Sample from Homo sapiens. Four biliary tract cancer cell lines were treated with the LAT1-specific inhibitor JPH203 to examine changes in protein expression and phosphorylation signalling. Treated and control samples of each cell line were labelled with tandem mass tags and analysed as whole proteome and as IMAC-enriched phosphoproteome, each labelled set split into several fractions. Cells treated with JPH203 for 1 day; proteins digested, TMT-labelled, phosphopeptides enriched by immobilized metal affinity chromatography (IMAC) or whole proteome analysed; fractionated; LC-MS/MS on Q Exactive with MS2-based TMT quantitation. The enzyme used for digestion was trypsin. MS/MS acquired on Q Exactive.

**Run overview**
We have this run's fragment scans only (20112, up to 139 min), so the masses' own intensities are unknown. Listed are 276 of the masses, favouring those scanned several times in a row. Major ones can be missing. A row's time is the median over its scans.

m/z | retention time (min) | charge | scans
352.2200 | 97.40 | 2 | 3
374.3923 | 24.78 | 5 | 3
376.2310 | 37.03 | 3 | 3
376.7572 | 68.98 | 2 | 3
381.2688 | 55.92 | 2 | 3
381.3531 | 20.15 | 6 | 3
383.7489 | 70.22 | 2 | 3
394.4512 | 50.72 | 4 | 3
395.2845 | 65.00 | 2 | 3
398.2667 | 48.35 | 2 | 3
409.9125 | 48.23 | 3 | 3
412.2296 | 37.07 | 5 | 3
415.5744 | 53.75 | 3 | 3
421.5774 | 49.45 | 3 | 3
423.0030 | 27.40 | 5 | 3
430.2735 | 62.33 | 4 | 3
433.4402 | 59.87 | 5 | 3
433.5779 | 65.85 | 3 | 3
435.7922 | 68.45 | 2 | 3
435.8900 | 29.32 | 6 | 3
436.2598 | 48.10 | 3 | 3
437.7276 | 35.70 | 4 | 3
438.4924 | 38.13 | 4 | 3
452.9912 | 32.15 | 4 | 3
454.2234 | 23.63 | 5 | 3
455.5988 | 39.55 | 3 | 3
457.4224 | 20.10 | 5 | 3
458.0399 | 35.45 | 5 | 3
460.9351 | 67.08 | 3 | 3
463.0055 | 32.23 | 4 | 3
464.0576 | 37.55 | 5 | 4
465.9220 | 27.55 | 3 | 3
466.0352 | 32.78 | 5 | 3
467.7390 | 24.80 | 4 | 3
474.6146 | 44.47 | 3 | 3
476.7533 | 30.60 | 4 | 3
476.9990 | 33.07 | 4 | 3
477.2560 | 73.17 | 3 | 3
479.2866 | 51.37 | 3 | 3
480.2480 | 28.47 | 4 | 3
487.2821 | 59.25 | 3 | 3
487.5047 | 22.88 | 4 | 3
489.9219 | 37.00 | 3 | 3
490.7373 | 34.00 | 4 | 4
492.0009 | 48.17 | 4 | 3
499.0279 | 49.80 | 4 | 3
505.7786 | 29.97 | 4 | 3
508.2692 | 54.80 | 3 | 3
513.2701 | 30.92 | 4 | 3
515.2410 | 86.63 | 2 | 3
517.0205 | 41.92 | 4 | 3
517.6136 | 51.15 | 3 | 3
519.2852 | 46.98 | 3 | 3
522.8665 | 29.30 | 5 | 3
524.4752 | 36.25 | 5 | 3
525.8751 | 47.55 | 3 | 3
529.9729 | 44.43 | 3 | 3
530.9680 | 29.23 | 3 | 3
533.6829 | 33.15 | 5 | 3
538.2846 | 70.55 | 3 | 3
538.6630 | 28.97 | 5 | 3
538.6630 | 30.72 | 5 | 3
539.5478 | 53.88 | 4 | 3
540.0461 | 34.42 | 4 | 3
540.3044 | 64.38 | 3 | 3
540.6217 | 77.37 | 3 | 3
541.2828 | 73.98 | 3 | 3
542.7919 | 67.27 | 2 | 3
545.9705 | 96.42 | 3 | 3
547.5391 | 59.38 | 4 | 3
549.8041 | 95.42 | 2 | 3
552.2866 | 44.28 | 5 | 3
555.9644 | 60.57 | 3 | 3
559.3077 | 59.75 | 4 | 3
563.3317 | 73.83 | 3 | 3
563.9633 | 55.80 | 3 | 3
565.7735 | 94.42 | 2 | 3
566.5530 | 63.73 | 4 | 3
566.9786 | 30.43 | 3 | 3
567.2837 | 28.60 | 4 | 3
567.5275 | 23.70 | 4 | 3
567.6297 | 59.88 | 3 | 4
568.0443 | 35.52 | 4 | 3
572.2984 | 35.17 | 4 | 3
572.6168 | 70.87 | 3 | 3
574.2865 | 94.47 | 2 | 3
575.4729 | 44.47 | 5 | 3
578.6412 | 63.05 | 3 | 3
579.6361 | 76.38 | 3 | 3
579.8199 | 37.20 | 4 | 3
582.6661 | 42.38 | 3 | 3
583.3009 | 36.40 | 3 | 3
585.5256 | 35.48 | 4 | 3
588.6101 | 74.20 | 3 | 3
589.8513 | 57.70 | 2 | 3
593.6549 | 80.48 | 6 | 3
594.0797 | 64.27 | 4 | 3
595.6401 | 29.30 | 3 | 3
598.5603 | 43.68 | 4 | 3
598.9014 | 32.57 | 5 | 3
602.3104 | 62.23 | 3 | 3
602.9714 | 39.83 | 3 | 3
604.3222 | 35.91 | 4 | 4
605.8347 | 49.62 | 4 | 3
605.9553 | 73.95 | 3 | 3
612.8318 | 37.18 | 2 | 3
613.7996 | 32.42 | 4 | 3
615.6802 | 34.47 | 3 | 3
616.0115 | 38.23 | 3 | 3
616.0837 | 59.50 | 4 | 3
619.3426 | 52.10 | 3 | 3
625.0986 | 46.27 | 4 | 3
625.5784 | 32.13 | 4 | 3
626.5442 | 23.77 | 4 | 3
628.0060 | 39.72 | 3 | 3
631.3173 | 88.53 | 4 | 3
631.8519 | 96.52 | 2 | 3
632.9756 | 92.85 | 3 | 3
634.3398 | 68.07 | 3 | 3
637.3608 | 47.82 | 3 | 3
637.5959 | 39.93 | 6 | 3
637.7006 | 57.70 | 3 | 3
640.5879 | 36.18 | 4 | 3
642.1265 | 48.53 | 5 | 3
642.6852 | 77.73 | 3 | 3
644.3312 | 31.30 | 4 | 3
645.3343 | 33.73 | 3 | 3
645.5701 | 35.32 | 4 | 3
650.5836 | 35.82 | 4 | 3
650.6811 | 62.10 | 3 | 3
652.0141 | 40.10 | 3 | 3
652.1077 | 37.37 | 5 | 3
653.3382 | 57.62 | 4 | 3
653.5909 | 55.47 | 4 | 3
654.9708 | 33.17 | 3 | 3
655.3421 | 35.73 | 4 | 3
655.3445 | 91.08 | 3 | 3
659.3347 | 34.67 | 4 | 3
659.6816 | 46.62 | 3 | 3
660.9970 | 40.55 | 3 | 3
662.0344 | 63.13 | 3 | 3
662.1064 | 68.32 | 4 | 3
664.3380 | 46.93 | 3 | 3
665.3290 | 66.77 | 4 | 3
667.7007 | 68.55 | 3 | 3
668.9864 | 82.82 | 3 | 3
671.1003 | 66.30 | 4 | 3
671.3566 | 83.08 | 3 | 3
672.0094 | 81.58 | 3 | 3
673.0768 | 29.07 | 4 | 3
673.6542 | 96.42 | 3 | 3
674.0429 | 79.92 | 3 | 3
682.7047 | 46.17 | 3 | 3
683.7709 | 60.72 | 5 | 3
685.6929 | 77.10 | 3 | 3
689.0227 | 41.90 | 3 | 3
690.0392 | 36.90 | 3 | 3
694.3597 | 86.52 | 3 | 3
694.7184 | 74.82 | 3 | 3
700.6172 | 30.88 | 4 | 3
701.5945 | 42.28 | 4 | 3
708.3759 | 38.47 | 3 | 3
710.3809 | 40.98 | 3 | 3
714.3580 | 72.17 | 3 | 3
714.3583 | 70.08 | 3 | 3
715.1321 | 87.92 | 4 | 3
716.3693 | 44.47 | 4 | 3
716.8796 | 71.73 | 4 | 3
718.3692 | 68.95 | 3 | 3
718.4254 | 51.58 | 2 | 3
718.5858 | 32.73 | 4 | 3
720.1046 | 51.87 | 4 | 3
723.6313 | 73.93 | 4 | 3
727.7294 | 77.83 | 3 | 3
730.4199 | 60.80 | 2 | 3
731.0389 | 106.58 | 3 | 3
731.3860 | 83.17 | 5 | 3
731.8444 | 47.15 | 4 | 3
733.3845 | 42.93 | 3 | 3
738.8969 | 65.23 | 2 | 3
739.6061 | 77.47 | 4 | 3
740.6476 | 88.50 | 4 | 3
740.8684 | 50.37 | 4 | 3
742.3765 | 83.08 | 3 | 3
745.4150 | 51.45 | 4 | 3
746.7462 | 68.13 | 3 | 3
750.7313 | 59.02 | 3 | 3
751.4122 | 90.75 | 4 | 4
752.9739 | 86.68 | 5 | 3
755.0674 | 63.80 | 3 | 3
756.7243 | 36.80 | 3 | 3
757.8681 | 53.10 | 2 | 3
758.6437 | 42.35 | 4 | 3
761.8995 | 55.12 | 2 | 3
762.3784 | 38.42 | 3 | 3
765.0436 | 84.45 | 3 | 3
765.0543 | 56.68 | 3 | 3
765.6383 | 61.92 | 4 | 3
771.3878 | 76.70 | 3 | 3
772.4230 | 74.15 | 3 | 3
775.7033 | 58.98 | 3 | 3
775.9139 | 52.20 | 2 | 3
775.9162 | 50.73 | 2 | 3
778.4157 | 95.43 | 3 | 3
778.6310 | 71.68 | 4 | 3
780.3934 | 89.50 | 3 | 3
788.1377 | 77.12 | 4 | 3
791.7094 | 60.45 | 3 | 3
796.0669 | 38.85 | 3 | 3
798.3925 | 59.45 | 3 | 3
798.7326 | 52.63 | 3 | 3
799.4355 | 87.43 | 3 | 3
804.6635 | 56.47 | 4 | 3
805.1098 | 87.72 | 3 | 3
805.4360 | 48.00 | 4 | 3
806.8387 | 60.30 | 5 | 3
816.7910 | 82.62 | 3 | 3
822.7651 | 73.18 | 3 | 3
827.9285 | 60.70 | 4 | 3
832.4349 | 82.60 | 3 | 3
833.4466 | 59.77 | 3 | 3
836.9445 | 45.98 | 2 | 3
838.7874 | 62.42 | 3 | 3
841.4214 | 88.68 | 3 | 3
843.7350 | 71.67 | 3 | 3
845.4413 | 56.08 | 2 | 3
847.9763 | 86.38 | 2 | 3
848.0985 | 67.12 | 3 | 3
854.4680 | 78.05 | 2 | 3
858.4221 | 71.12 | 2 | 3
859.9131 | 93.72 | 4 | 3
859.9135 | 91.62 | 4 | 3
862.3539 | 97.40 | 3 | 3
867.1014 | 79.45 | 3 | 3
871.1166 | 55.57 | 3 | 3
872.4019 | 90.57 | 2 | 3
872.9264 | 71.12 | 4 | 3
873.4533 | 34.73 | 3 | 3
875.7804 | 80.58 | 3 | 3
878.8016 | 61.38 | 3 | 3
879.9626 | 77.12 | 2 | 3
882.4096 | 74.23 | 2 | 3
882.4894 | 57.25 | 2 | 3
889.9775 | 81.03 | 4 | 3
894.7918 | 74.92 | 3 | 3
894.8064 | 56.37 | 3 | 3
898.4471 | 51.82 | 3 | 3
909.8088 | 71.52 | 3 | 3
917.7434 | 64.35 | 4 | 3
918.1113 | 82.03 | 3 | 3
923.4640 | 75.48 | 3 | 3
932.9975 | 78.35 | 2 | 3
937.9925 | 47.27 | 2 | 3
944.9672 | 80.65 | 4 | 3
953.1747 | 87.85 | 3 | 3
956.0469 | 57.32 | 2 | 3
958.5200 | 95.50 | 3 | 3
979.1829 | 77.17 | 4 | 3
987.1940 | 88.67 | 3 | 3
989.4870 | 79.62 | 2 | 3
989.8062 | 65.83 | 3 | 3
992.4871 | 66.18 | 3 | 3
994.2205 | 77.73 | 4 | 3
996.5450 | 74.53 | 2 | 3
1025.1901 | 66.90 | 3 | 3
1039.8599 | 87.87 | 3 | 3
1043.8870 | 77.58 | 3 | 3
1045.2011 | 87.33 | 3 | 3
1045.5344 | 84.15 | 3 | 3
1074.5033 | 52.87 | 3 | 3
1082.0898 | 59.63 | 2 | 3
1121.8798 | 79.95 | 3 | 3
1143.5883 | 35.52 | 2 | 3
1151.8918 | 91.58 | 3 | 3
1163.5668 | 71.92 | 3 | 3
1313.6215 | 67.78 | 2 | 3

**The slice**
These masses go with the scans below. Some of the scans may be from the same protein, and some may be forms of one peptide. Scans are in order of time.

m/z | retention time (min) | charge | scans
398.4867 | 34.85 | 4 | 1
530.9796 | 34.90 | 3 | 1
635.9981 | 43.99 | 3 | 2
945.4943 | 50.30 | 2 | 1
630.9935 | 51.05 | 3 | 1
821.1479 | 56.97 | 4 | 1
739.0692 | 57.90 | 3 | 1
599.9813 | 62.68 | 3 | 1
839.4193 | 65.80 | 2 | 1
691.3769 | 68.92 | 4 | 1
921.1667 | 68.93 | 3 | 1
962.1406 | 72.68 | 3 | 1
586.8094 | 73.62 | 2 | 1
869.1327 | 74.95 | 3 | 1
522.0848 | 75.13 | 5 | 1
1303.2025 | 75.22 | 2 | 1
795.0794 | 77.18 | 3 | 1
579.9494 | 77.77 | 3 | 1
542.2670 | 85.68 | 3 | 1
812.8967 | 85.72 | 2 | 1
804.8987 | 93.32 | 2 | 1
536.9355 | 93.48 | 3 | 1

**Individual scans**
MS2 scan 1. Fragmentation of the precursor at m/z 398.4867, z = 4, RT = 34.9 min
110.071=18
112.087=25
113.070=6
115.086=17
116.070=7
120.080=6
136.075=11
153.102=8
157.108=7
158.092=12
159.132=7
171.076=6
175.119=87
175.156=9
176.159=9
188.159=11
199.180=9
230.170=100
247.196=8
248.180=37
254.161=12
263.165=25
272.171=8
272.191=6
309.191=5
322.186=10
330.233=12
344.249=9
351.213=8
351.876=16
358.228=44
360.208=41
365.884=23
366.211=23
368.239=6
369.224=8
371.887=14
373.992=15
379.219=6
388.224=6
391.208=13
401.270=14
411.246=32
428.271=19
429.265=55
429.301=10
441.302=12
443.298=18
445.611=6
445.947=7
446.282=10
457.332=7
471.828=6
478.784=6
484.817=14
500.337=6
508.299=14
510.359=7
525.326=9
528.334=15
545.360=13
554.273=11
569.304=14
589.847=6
First choice: [+229.1629]-QAVK[+229.1629]T[+79.9663]PPRR (prob. 0.99)
From: Bromodomain-containing protein 8 (BRD8, Q9H0E9)
Matched peaks:
175.119: y1
428.271: y3
525.326: y4
263.165: y4^2
388.224: y7^3
358.228: b1
429.265: b2
528.334: b3
443.298: b4^2
157.108: y1-18
158.092: y1-17
411.246: y3-17
508.299: y4-17
484.817: b5-98^2
330.233: a1
401.270: a2
500.337: a3
373.992: parent-98^4
351.213: internal-PPR
112.087: Imm-R-17
230.170: intact tag

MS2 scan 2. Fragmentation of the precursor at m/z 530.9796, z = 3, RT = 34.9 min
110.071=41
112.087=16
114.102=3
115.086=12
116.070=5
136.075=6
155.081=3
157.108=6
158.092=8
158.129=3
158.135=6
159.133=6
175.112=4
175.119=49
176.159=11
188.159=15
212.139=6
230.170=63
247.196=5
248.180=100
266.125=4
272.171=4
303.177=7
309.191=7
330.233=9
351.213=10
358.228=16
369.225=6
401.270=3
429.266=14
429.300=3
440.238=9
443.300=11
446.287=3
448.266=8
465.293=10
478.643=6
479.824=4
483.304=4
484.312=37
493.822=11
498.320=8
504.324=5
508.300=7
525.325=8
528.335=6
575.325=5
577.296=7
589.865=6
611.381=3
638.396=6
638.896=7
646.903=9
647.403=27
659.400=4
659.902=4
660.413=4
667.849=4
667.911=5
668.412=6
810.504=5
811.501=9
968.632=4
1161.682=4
The same neutral mass as scan 1, at another charge and at about the same time. Recurring here: that scan's b1, b2, b3, b4^2, y1 and y4.
First choice: [+229.1629]-QAVK[+229.1629]T[+79.9663]PPRR (prob. 0.99)
From: Bromodomain-containing protein 8 (BRD8, Q9H0E9)
Matched peaks:
175.119: y1
525.325: y4
358.228: b1
429.266: b2
528.335: b3
443.300: b4^2
157.108: y1-18
158.092: y1-17
508.300: y4-17
968.632: b5-98
330.233: a1
401.270: a2
498.320: parent-98^3
351.213: internal-PPR
112.087: Imm-R-17
230.170: intact tag

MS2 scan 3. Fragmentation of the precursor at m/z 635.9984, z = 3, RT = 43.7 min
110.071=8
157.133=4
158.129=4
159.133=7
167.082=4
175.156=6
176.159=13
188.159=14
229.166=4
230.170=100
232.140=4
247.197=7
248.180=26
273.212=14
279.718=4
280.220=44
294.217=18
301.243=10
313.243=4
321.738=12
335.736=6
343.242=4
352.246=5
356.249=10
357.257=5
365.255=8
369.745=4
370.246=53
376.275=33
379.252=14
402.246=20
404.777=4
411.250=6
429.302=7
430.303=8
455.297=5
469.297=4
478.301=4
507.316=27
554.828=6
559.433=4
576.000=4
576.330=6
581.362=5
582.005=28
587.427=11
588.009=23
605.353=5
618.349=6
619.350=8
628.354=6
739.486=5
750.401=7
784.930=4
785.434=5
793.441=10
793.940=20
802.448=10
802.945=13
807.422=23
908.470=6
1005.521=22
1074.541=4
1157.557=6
First choice: [+229.1629]-K[+229.1629]M[+15.9949]S[+79.9663]PTGNEMK[+229.1629] (prob. 0.99)
From: Sciellin (SCEL, O95171)
Matched peaks:
376.275: y1
507.316: y2
750.401: y4
807.422: y5
908.470: y6
1005.521: y7
587.427: b1
294.217: b1^2
618.349: y3-18
1074.541: y8-98
402.246: b3-98^2
559.433: a1
230.170: intact tag

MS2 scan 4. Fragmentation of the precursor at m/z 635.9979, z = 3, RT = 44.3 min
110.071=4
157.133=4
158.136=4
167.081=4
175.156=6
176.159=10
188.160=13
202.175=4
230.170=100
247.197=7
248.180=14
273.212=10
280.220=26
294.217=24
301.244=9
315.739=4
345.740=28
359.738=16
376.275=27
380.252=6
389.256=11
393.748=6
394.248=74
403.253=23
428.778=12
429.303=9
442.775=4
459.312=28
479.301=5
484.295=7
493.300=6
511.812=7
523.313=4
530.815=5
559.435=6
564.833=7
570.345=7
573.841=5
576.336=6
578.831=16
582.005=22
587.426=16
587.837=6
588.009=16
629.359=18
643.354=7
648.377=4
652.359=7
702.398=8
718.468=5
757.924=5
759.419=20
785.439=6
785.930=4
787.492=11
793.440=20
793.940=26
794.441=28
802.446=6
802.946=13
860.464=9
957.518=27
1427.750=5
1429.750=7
Same precursor as scan 3. A modification may sit on another residue here, which would move the fragments between the two sites. Recurring here: scan 3's b1, b1^2 and y1.
First choice: [+229.1629]-K[+229.1629]MS[+79.9663]PTGNEM[+15.9949]K[+229.1629] (prob. 0.98)
From: Sciellin (SCEL, O95171)
Matched peaks:
376.275: y1
523.313: y2
652.359: y3
587.426: b1
294.217: b1^2
718.468: b2
359.738: b2^2
459.312: y2-64
702.398: y4-64
759.419: y5-64
860.464: y6-64
957.518: y7-64
787.492: b3-98
394.248: b3-98^2
442.775: b4-98^2
493.300: b5-98^2
578.831: b7-98^2
643.354: b8-98^2
559.435: a1
230.170: intact tag

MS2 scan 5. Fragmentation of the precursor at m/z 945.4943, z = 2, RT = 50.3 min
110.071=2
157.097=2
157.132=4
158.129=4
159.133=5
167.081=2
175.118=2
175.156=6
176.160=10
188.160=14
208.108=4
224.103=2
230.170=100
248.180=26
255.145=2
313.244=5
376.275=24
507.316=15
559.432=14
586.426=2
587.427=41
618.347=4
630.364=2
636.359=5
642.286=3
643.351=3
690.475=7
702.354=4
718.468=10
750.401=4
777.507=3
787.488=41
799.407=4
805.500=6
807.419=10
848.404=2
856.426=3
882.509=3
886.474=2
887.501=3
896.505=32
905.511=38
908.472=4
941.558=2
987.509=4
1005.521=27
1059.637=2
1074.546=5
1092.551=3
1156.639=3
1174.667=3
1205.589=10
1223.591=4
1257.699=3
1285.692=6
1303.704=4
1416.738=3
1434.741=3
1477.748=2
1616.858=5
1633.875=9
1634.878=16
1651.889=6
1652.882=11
Compared with scan 4, this peptide measures about 16.00 Da lighter. Shared peaks include scan 4's b1, b2 and y1. Moved by the same mass: scan 4's y2 to 507.316, y3 to 636.359.
First choice: [+229.1629]-K[+229.1629]MS[+79.9663]PTGNEMK[+229.1629] (prob. 0.99)
From: Sciellin (SCEL, O95171)
Matched peaks:
376.275: y1
507.316: y2
636.359: y3
750.401: y4
807.419: y5
908.472: y6
1005.521: y7
587.427: b1
718.468: b2
618.347: y3-18
987.509: y7-18
1074.546: y8-98
1205.589: y9-98
787.488: b3-98
1285.692: b8-98
643.351: b8-98^2
1416.738: b9-98
559.432: a1
690.475: a2
896.505: parent-98^2
230.170: intact tag

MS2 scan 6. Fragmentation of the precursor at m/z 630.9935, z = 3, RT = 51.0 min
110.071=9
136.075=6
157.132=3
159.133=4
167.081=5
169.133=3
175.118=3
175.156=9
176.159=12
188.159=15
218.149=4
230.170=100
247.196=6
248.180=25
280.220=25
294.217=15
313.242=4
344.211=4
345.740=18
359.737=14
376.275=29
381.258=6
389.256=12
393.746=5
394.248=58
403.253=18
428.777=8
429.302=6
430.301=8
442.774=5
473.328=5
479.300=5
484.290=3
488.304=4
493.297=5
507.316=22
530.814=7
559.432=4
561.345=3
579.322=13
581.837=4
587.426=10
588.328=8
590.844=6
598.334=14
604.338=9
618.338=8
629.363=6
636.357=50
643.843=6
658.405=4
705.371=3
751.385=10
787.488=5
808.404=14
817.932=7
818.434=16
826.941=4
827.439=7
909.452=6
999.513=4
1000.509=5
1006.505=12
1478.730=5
Compared with scan 5, the neutral mass is about 0.98 Da heavier. Shared peaks include that scan's b1, y1, y2 and y3. Shifted by that mass: scan 5's y4 to 751.385, y5 to 808.404.
First choice: [+229.1629]-K[+229.1629]MSPT[+79.9663]GN[+0.9840]EMK[+229.1629] (prob. 0.75)
From: Sciellin (SCEL, O95171), if the peptide is right
Matched peaks:
376.275: y1
507.316: y2
636.357: y3
751.385: y4
808.404: y5
587.426: b1
294.217: b1^2
359.737: b2^2
403.253: b3^2
787.488: b3-18
394.248: b3-18^2
442.774: b4-18^2
493.297: b5-98^2
579.322: b7-98^2
643.843: b8-98^2
559.432: a1
598.334: parent-98^3
230.170: intact tag

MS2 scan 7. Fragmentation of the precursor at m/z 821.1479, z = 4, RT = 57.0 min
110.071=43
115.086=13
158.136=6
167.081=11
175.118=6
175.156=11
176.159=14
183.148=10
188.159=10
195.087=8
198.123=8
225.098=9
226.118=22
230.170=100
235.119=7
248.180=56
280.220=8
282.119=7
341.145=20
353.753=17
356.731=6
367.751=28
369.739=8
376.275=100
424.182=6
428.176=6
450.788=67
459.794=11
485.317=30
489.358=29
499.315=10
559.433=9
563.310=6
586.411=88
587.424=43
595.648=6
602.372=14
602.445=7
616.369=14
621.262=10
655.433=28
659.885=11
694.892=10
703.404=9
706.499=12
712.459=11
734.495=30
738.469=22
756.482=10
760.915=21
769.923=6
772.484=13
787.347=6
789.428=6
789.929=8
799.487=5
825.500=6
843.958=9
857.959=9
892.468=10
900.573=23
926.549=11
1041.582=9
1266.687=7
First choice: [+229.1629]-K[+229.1629]FPS[+79.9663]PPHSSNGHSPQDTSTS[+79.9663]PIK[+229.1629] isolated at M+1 (prob. 0.60); [+229.1629]-K[+229.1629]FPS[+79.9663]PPHSSNGHS[+79.9663]PQDTSTSPIK[+229.1629] isolated at M+1 (prob. 0.10)
From: MYND-type zinc finger-containing chromatin reader ZMYND8 (ZMYND8, Q9ULU4), if the peptide is right
Matched peaks for the leading candidate:
376.275: y1
489.358: y2
586.411: y3
587.424: b1
734.495: b2
367.751: b2^2
655.433: y4-98
756.482: y5-98
900.573: b4-98
450.788: b4-98^2
499.315: b5-98^2
616.369: b7-98^2
659.885: b8-98^2
703.404: b9-98^2
559.433: a1
706.499: a2
195.087: internal-GH
198.123: internal-PQ-28
225.098: internal-HS
226.118: internal-PQ
235.119: internal-PH
282.119: internal-GHS
341.145: internal-PQD
428.176: internal-SPQD
110.071: Imm-H
230.170: intact tag

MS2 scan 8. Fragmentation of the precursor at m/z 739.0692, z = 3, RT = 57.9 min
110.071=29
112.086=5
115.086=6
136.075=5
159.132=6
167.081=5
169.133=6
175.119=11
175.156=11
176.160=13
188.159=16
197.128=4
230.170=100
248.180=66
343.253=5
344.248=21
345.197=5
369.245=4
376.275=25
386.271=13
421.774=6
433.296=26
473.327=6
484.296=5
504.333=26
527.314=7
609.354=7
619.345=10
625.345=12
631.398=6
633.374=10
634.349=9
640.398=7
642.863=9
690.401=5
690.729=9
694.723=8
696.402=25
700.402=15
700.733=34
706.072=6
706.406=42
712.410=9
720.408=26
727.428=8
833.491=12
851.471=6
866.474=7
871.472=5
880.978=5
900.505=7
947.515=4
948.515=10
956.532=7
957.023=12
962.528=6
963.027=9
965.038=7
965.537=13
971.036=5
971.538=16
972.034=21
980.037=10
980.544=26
First choice: [+229.1629]-RSALSSS[+79.9663]LRDLSEAGK[+229.1629] (prob. 0.50); [+229.1629]-RSALSS[+79.9663]SLRDLSEAGK[+229.1629] (prob. 0.30); [+229.1629]-RSALS[+79.9663]SSLRDLSEAGK[+229.1629] (prob. 0.15)
From: IQ motif and SEC7 domain-containing protein 1 (IQSEC1, Q6DN90)
Matched peaks for the leading candidate:
376.275: y1
433.296: y2
504.333: y3
633.374: y4
720.408: y5
833.491: y6
948.515: y7
609.354: y9^2
386.271: b1
866.474: y15-98^2
527.314: b3-17
640.398: b4-17
727.428: b5-17
900.505: b7-98
642.863: b10-98^2
871.472: b15-98^2
706.406: parent-98^3
112.086: Imm-R-17
230.170: intact tag

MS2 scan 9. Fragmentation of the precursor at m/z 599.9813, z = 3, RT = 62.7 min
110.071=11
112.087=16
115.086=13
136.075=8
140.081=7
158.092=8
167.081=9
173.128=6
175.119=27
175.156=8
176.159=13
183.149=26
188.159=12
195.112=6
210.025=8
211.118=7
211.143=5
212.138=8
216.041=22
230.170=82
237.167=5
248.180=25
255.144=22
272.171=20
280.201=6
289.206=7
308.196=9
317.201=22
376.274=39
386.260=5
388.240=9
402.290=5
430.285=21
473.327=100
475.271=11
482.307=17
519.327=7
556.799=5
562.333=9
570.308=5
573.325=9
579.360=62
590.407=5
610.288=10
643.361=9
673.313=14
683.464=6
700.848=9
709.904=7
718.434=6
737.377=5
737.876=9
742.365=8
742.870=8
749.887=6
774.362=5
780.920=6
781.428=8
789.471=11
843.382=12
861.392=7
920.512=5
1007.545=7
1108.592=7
First choice: [+229.1629]-SLY[+79.9663]TSMARPPLPR (prob. 0.99)
From: Unconventional myosin-Ie (MYO1E, Q12965)
Matched peaks:
175.119: y1
272.171: y2
482.307: y4
579.360: y5
317.201: b1
430.285: b2
673.313: b3
774.362: b4
861.392: b5
610.288: b8^2
158.092: y1-17
255.144: y2-17
562.333: y5-17
718.434: y6-17
789.471: y7-17
920.512: y8-17
1007.545: y9-17
1108.592: y10-17
843.382: b5-18
289.206: a1
402.290: a2
308.196: internal-PPL
112.087: Imm-R-17
136.075: Imm-Y
216.041: Imm-Y(ph)
230.170: intact tag

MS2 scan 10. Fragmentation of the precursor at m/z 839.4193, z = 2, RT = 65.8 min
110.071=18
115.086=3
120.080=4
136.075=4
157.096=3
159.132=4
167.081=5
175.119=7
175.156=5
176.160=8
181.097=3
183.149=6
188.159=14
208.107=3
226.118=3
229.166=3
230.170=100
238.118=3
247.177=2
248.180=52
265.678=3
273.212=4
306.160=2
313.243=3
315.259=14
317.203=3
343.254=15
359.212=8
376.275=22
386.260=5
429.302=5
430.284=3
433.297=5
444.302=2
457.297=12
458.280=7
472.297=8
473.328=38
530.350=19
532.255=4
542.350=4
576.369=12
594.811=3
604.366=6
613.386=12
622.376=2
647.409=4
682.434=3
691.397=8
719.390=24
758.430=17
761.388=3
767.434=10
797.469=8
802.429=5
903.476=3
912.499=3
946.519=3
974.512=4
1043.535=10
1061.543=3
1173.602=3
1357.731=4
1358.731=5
First choice: [+229.1629]-LNFDM[+15.9949]TAS[+79.9663]PK[+229.1629] (prob. 0.95)
From: MYND-type zinc finger-containing chromatin reader ZMYND8 (ZMYND8, Q9ULU4)
Matched peaks:
376.275: y1
473.328: y2
343.254: b1
457.297: b2
604.366: b3
719.390: b4
542.350: y3-98
613.386: y4-98
802.429: b5-64
903.476: b6-64
974.512: b7-64
315.259: a1
429.302: a2
576.369: a3
691.397: a4
120.080: Imm-F
230.170: intact tag

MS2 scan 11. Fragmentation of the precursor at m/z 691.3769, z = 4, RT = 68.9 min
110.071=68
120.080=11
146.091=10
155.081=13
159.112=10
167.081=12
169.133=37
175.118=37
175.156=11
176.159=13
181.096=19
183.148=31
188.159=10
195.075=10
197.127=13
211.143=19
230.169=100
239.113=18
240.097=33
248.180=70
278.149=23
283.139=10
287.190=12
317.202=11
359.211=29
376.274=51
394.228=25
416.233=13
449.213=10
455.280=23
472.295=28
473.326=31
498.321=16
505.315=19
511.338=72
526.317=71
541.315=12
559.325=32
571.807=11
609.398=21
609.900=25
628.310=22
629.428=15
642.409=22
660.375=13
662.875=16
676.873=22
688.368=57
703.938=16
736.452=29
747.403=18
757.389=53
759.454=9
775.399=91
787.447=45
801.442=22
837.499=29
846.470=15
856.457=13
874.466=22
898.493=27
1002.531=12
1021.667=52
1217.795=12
First choice: [+229.1629]-ELSESVQQQSTPVPLIS[+79.9663]PK[+229.1629]R isolated at M+1 (prob. 0.95)
From: MYND-type zinc finger-containing chromatin reader ZMYND8 (ZMYND8, Q9ULU4)
Matched peaks:
175.118: y1
629.428: y3
359.211: b1
472.295: b2
559.325: b3
688.368: b4
775.399: b5
874.466: b6
1002.531: b7
1021.667: y7-98
511.338: y7-98^2
1217.795: y9-98
609.398: y9-98^2
541.315: b3-18
757.389: b5-18
856.457: b6-18
660.375: a4
747.403: a5
846.470: a6
230.169: intact tag
609.900: y9-98^2 iso1

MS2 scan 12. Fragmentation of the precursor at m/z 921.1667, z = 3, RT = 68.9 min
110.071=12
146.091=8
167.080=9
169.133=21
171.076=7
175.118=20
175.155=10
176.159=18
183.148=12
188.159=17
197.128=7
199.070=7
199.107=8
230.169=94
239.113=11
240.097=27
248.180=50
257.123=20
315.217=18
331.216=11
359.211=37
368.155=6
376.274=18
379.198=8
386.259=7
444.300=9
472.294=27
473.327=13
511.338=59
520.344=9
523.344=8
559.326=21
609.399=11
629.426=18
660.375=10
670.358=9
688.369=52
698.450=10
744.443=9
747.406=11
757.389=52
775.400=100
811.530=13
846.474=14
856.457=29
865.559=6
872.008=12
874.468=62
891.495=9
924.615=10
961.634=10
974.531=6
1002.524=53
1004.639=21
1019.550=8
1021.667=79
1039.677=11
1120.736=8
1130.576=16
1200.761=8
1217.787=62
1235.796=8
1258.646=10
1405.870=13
First choice: [+229.1629]-ELSESVQQQSTPVPLIS[+79.9663]PK[+229.1629]R (prob. 0.99)
From: MYND-type zinc finger-containing chromatin reader ZMYND8 (ZMYND8, Q9ULU4)
Matched peaks:
175.118: y1
629.426: y3
315.217: y3^2
359.211: b1
472.294: b2
559.326: b3
688.369: b4
775.400: b5
874.468: b6
1002.524: b7
1130.576: b8
1258.646: b9
698.450: y4-98
811.530: y5-98
891.495: y5-18
924.615: y6-98
1021.667: y7-98
511.338: y7-98^2
1120.736: y8-98
1217.787: y9-98
609.399: y9-98^2
1405.870: y11-98
670.358: b4-18
757.389: b5-18
856.457: b6-18
331.216: a1
444.300: a2
660.375: a4
747.406: a5
846.474: a6
974.531: a7
169.133: internal-PV-28
197.128: internal-PV
199.107: internal-TP
257.123: internal-QQ
520.344: internal-PVPLI
230.169: intact tag

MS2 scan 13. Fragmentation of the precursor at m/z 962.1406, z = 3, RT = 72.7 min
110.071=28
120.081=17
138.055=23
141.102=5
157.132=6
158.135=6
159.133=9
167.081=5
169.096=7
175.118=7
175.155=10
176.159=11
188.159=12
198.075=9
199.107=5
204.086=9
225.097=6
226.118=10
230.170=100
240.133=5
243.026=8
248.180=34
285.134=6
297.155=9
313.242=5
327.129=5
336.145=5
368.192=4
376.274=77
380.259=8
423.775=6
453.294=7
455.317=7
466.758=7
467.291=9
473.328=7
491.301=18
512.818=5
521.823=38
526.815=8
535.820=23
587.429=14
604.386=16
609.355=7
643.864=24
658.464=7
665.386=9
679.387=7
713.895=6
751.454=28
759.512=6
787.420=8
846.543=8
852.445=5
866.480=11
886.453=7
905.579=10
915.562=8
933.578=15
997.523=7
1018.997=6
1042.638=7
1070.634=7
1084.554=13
First choice: [+229.1629]-K[+229.1629]ATSSHFS[+79.9663]ASEESMDFLDK[+229.1629] (prob. 0.98)
From: MYND-type zinc finger-containing chromatin reader ZMYND8 (ZMYND8, Q9ULU4)
Matched peaks:
376.274: y1
491.301: y2
604.386: y3
751.454: y4
866.480: y5
997.523: y6
1084.554: y7
587.429: b1
658.464: b2
759.512: b3
380.259: b3^2
846.543: b4
423.775: b4^2
933.578: b5
467.291: b5^2
1070.634: b6
535.820: b6^2
609.355: b7^2
915.562: b5-18
526.815: b6-18^2
643.864: b8-98^2
679.387: b9-98^2
787.420: b11-98^2
905.579: a5
1042.638: a6
225.097: internal-SH
285.134: internal-HF
110.071: Imm-H
120.081: Imm-F
230.170: intact tag

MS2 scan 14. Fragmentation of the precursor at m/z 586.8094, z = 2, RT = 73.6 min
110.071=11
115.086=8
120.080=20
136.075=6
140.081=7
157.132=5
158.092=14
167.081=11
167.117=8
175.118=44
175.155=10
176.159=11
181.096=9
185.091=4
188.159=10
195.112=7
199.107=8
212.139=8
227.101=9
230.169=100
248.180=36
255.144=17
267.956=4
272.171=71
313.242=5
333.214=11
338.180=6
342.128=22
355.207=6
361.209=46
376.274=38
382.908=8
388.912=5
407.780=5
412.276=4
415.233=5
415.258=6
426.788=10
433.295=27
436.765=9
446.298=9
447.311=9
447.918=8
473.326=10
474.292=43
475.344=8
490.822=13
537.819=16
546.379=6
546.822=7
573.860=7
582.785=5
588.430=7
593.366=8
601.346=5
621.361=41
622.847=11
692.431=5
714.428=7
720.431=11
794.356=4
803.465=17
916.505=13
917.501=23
First choice: [+229.1629]-MLFVT[+79.9663]PR (prob. 0.99)
From: KAT8 regulatory NSL complex subunit 3 (KANSL3, Q9P2N6)
Matched peaks:
175.118: y1
272.171: y2
361.209: b1
474.292: b2
621.361: b3
720.431: b4
158.092: y1-17
255.144: y2-17
355.207: y3-98
601.346: y5-98
714.428: y6-98
803.465: b5-98
333.214: a1
446.298: a2
593.366: a3
692.431: a4
537.819: parent-98^2
120.080: Imm-F
230.169: intact tag

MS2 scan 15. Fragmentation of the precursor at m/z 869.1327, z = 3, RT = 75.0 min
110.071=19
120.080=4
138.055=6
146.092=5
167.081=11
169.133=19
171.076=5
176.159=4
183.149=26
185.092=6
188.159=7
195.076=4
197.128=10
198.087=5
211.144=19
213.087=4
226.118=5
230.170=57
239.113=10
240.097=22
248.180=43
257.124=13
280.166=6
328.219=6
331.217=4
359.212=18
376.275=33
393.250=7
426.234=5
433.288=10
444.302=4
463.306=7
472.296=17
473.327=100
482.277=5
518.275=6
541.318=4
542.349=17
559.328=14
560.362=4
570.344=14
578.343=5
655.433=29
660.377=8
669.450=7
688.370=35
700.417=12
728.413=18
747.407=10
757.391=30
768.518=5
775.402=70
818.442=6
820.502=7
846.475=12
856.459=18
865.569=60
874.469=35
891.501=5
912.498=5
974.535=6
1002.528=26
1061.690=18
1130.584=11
Relative to scan 12, the neutral mass is about 156.10 Da lighter. Shared peaks include scan 12's b1, b2, b3, b4, b5, b6, b7 and b8. Shifted by that mass: scan 12's y3 to 473.327 (y2 here).
First choice: [+229.1629]-ELSESVQQQSTPVPLIS[+79.9663]PK[+229.1629] (prob. 0.99)
From: MYND-type zinc finger-containing chromatin reader ZMYND8 (ZMYND8, Q9ULU4)
Matched peaks:
376.275: y1
473.327: y2
482.277: y6^2
359.212: b1
472.296: b2
559.328: b3
688.370: b4
775.402: b5
874.469: b6
1002.528: b7
1130.584: b8
542.349: y3-98
655.433: y4-98
328.219: y4-98^2
768.518: y5-98
865.569: y6-98
433.288: y6-98^2
1061.690: y8-98
541.318: b3-18
757.391: b5-18
856.459: b6-18
331.217: a1
444.302: a2
660.377: a4
747.407: a5
846.475: a6
974.535: a7
169.133: internal-PV-28
183.149: internal-PL-28
197.128: internal-PV
211.144: internal-PL
257.124: internal-QQ
230.170: intact tag

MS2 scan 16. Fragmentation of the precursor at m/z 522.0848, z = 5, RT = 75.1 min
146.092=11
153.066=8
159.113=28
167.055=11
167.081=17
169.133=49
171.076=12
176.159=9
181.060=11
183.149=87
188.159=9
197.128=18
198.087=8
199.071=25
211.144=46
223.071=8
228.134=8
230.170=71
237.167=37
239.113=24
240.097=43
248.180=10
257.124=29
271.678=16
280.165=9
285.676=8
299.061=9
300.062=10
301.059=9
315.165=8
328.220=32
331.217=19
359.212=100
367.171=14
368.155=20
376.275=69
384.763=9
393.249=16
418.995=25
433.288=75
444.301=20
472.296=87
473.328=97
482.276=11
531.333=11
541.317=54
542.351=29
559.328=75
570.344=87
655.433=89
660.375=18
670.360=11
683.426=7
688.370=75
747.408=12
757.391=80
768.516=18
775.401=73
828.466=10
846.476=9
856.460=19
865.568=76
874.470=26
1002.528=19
First choice: [+229.1629]-ELSESVQQQSTPVPLIS[+79.9663]PK[+229.1629] isolated at M+1 (prob. 0.95)
From: MYND-type zinc finger-containing chromatin reader ZMYND8 (ZMYND8, Q9ULU4)
Matched peaks:
376.275: y1
473.328: y2
237.167: y2^2
482.276: y6^2
359.212: b1
472.296: b2
559.328: b3
688.370: b4
775.401: b5
874.470: b6
1002.528: b7
542.351: y3-98
271.678: y3-98^2
655.433: y4-98
328.220: y4-98^2
768.516: y5-98
384.763: y5-98^2
865.568: y6-98
433.288: y6-98^2
541.317: b3-18
670.360: b4-18
757.391: b5-18
856.460: b6-18
331.217: a1
444.301: a2
531.333: a3
660.375: a4
747.408: a5
846.476: a6
169.133: internal-PV-28
183.149: internal-PL-28
197.128: internal-PV
211.144: internal-PL
228.134: internal-VQ
257.124: internal-QQ
315.165: internal-SVQ
230.170: intact tag

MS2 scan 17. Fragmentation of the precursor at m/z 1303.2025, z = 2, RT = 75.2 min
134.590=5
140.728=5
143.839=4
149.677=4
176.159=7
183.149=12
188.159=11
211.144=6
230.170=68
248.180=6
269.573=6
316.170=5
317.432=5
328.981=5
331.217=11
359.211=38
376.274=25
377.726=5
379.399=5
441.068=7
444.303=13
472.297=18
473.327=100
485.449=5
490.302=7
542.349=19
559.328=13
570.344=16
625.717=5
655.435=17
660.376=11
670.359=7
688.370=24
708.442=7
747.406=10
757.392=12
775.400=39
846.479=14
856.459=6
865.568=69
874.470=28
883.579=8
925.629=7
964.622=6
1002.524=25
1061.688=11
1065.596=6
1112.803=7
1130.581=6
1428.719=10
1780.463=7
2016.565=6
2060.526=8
The same neutral mass as scan 15, in a different charge state and at about the same time. Shared peaks include scan 15's b3, b4, b5, b6, b7, b8, y1 and y2.
First choice: [+229.1629]-ELSESVQQQSTPVPLIS[+79.9663]PK[+229.1629] (prob. 0.99)
From: MYND-type zinc finger-containing chromatin reader ZMYND8 (ZMYND8, Q9ULU4)
Matched peaks:
376.274: y1
473.327: y2
359.211: b1
472.297: b2
559.328: b3
688.370: b4
775.400: b5
874.470: b6
1002.524: b7
1130.581: b8
542.349: y3-98
655.435: y4-98
865.568: y6-98
1061.688: y8-98
670.359: b4-18
757.392: b5-18
856.459: b6-18
1428.719: b11-18
331.217: a1
444.303: a2
660.376: a4
747.406: a5
846.479: a6
183.149: internal-PL-28
211.144: internal-PL
230.170: intact tag

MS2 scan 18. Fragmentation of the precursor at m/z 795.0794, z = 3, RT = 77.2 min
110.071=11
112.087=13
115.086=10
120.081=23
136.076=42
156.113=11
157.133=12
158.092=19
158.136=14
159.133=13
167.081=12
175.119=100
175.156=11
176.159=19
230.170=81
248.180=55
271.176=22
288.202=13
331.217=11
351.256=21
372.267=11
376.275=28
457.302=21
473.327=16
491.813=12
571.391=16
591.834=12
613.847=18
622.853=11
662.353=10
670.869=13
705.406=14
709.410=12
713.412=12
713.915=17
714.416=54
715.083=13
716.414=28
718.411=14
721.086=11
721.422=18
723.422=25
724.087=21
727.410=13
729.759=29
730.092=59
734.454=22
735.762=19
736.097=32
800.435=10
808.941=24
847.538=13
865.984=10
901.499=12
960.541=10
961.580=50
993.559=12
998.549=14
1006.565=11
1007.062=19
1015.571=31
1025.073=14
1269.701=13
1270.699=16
First choice: [+229.1629]-K[+229.1629]RTS[+79.9663]S[+79.9663]EDNLYLAVLR (prob. 0.70); [+229.1629]-K[+229.1629]RT[+79.9663]SS[+79.9663]EDNLYLAVLR (prob. 0.20); [+229.1629]-K[+229.1629]RT[+79.9663]S[+79.9663]SEDNLYLAVLR (prob. 0.10)
From: Isoform 4 of Plectin (PLEC, Q15149-4)
Matched peaks for the leading candidate:
175.119: y1
288.202: y2
571.391: y5
734.454: y6
847.538: y7
961.580: y8
372.267: b2^2
158.092: y1-17
271.176: y2-17
993.559: b4-18
457.302: b4-98^2
112.087: Imm-R-17
136.076: Imm-Y
230.170: intact tag

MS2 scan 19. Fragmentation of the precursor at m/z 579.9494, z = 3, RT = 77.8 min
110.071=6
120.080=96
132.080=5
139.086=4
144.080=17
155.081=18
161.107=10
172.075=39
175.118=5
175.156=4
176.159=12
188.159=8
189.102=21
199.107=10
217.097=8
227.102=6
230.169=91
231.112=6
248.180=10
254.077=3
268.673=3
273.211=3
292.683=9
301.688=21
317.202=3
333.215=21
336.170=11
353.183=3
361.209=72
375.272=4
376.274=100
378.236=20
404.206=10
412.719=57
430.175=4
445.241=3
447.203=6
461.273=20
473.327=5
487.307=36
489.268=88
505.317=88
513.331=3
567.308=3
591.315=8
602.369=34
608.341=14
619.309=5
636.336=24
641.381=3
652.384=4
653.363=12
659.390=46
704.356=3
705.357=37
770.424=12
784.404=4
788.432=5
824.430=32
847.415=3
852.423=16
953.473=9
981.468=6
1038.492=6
First choice: [+229.1629]-MQFS[+79.9663]FEGPEK[+229.1629] (prob. 0.99)
From: IQ motif and SEC7 domain-containing protein 1 (IQSEC1, Q6DN90)
Matched peaks:
376.274: y1
505.317: y2
602.369: y3
301.688: y3^2
659.390: y4
788.432: y5
361.209: b1
489.268: b2
636.336: b3
487.307: y2-18
292.683: y3-18^2
641.381: y4-18
770.424: y5-18
619.309: b3-17
705.357: b4-98
852.423: b5-98
981.468: b6-98
1038.492: b7-98
333.215: a1
461.273: a2
608.341: a3
155.081: internal-GP
199.107: internal-PE-28
227.102: internal-PE
120.080: Imm-F
230.169: intact tag

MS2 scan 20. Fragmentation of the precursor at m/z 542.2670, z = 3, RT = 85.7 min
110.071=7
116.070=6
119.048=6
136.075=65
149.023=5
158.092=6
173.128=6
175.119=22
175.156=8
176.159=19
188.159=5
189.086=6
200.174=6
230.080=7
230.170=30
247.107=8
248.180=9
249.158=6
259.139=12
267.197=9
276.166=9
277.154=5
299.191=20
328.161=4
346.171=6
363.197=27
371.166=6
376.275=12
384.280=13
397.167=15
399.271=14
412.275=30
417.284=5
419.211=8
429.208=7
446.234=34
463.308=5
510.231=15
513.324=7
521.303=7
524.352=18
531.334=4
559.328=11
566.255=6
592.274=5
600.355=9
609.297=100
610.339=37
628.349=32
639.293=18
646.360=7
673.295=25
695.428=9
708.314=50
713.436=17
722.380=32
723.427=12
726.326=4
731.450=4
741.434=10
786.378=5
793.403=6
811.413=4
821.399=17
First choice: [+229.1629]-S[+79.9663]LESLIYM[+15.9949]STR (prob. 0.99)
From: Sciellin (SCEL, O95171)
Matched peaks:
175.119: y1
276.166: y2
363.197: y3
510.231: y4
673.295: y5
786.378: y6
397.167: b1
639.293: b3
726.326: b4
158.092: y1-17
259.139: y2-17
346.171: y3-17
446.234: y4-64
247.107: y4-17^2
609.297: y5-64
722.380: y6-64
412.275: b2-98
628.349: b4-98
708.314: b4-18
741.434: b5-98
821.399: b5-18
189.086: internal-ST
249.158: internal-IY-28
277.154: internal-IY
136.075: Imm-Y
230.170: intact tag

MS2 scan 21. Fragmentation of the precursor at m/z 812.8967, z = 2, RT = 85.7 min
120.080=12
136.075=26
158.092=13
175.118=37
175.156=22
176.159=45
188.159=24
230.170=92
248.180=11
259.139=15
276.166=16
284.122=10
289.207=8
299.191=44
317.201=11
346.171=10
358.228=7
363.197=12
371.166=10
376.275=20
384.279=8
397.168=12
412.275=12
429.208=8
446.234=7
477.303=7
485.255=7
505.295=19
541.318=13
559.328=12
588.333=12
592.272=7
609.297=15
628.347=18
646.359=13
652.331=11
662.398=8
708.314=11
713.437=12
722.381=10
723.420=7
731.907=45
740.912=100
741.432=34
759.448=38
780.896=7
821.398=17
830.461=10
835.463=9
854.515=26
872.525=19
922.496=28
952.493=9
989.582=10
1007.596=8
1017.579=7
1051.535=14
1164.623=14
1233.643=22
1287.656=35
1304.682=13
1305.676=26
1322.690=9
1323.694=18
Same neutral mass as scan 20, in a different charge state and at about the same time. Recurring here: that scan's b1, y1, y2 and y3.
First choice: [+229.1629]-S[+79.9663]LESLIYM[+15.9949]STR (prob. 0.99)
From: Sciellin (SCEL, O95171)
Matched peaks:
175.118: y1
276.166: y2
363.197: y3
397.168: b1
952.493: b6
158.092: y1-17
259.139: y2-17
346.171: y3-17
446.234: y4-64
609.297: y5-64
722.381: y6-64
835.463: y7-64
922.496: y8-64
1051.535: y9-64
412.275: b2-98
541.318: b3-98
628.347: b4-98
708.314: b4-18
741.432: b5-98
821.398: b5-18
854.515: b6-98
1017.579: b7-98
1164.623: b8-98
780.896: parent-64^2
136.075: Imm-Y
230.170: intact tag

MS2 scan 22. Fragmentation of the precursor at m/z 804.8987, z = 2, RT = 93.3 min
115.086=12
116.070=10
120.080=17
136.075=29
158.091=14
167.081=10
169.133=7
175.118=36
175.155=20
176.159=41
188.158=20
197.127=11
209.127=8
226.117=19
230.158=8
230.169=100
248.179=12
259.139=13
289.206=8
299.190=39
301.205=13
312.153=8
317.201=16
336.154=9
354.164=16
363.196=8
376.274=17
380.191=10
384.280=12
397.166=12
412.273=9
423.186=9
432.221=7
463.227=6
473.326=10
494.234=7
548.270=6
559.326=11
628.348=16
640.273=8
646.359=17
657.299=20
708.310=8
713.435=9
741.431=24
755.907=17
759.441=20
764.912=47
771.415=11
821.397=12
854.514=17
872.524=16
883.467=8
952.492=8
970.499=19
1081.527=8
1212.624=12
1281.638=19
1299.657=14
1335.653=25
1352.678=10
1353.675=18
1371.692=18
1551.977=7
Relative to scan 21, this peptide measures about 16.00 Da lighter. Recurring here: scan 21's b1, b6, y1 and y3.
First choice: [+229.1629]-S[+79.9663]LESLIYMSTR (prob. 0.99)
From: Sciellin (SCEL, O95171)
Matched peaks:
175.118: y1
363.196: y3
494.234: y4
657.299: y5
883.467: y7
970.499: y8
1212.624: y10
397.166: b1
952.492: b6
158.091: y1-17
259.139: y2-17
640.273: y5-17
1081.527: y9-18
412.273: b2-98
628.348: b4-98
708.310: b4-18
741.431: b5-98
821.397: b5-18
854.514: b6-98
755.907: parent-98^2
136.075: Imm-Y
230.169: intact tag

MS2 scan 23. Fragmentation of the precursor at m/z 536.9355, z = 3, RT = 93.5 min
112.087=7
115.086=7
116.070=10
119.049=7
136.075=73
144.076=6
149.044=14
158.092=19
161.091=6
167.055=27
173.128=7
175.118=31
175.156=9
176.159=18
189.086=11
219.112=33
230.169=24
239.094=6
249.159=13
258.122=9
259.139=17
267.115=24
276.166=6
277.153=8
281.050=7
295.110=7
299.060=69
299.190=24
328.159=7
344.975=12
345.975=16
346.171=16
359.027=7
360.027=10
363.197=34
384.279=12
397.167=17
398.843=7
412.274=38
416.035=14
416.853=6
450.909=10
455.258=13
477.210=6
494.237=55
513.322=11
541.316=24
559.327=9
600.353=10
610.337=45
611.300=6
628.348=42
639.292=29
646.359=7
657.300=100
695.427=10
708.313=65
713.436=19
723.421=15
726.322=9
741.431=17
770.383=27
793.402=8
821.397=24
The same neutral mass as scan 22, at another charge and at about the same time. Recurring here: scan 22's b1, y1, y3, y4 and y5.
First choice: [+229.1629]-S[+79.9663]LESLIYMSTR (prob. 0.99)
From: Sciellin (SCEL, O95171)
Matched peaks:
175.118: y1
276.166: y2
363.197: y3
494.237: y4
657.300: y5
770.383: y6
397.167: b1
639.292: b3
726.322: b4
158.092: y1-17
259.139: y2-17
346.171: y3-17
477.210: y4-17
412.274: b2-98
541.316: b3-98
628.348: b4-98
708.313: b4-18
741.431: b5-98
821.397: b5-18
611.300: a3
161.091: internal-ST-28
189.086: internal-ST
249.159: internal-IY-28
267.115: internal-YM-28
277.153: internal-IY
295.110: internal-YM
112.087: Imm-R-17
136.075: Imm-Y
230.169: intact tag

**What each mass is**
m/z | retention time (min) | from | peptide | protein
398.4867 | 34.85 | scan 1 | [+229.1629]-QAVK[+229.1629]T[+79.9663]PPRR | BRD8
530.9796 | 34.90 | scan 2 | [+229.1629]-QAVK[+229.1629]T[+79.9663]PPRR | BRD8
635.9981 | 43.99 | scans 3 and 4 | [+229.1629]-K[+229.1629]M[+15.9949]S[+79.9663]PTGNEMK[+229.1629] | SCEL
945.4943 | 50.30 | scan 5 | [+229.1629]-K[+229.1629]MS[+79.9663]PTGNEMK[+229.1629] | SCEL
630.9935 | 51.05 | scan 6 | [+229.1629]-K[+229.1629]MSPT[+79.9663]GN[+0.9840]EMK[+229.1629] (uncertain) | SCEL, if the peptide is right
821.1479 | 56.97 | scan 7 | [+229.1629]-K[+229.1629]FPS[+79.9663]PPHSSNGHSPQDTSTS[+79.9663]PIK[+229.1629] isolated at M+1 (uncertain) | ZMYND8, if the peptide is right
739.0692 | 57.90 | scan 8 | [+229.1629]-RSALSSS[+79.9663]LRDLSEAGK[+229.1629] (site uncertain) | IQSEC1
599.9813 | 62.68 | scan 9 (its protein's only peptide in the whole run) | [+229.1629]-SLY[+79.9663]TSMARPPLPR | MYO1E (rests on one peptide)
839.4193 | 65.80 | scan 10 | [+229.1629]-LNFDM[+15.9949]TAS[+79.9663]PK[+229.1629] | ZMYND8
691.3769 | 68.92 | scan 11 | [+229.1629]-ELSESVQQQSTPVPLIS[+79.9663]PK[+229.1629]R isolated at M+1 | ZMYND8
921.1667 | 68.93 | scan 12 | [+229.1629]-ELSESVQQQSTPVPLIS[+79.9663]PK[+229.1629]R | ZMYND8
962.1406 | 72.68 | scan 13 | [+229.1629]-K[+229.1629]ATSSHFS[+79.9663]ASEESMDFLDK[+229.1629] | ZMYND8
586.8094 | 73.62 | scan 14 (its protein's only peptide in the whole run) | [+229.1629]-MLFVT[+79.9663]PR | KANSL3 (rests on one peptide)
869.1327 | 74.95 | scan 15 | [+229.1629]-ELSESVQQQSTPVPLIS[+79.9663]PK[+229.1629] | ZMYND8
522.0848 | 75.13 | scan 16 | [+229.1629]-ELSESVQQQSTPVPLIS[+79.9663]PK[+229.1629] isolated at M+1 | ZMYND8
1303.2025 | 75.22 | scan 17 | [+229.1629]-ELSESVQQQSTPVPLIS[+79.9663]PK[+229.1629] | ZMYND8
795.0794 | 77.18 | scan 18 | [+229.1629]-K[+229.1629]RTS[+79.9663]S[+79.9663]EDNLYLAVLR (site uncertain) | PLEC
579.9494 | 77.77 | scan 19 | [+229.1629]-MQFS[+79.9663]FEGPEK[+229.1629] | IQSEC1
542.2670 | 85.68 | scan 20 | [+229.1629]-S[+79.9663]LESLIYM[+15.9949]STR | SCEL
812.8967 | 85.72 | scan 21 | [+229.1629]-S[+79.9663]LESLIYM[+15.9949]STR | SCEL
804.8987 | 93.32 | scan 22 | [+229.1629]-S[+79.9663]LESLIYMSTR | SCEL
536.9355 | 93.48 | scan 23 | [+229.1629]-S[+79.9663]LESLIYMSTR | SCEL

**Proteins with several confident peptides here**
- Scans 3, 4, 5, 20, 21, 22 and 23: 2 peptides of Sciellin (SCEL, O95171). These scans cover residues 8-17 and 289-299 of its 688 residues. Scan 6 may belong here too.
- Scans 8 and 19: 2 peptides of IQ motif and SEC7 domain-containing protein 1 (IQSEC1, Q6DN90). These scans cover residues 177-186 and 919-934 of its 963 residues.
- Scans 10, 11, 12, 13, 15, 16 and 17: 4 peptides of MYND-type zinc finger-containing chromatin reader ZMYND8 (ZMYND8, Q9ULU4). These scans cover residues 399-408, 453-471 and 531-550 of its 1186 residues. Scan 7 may belong here too.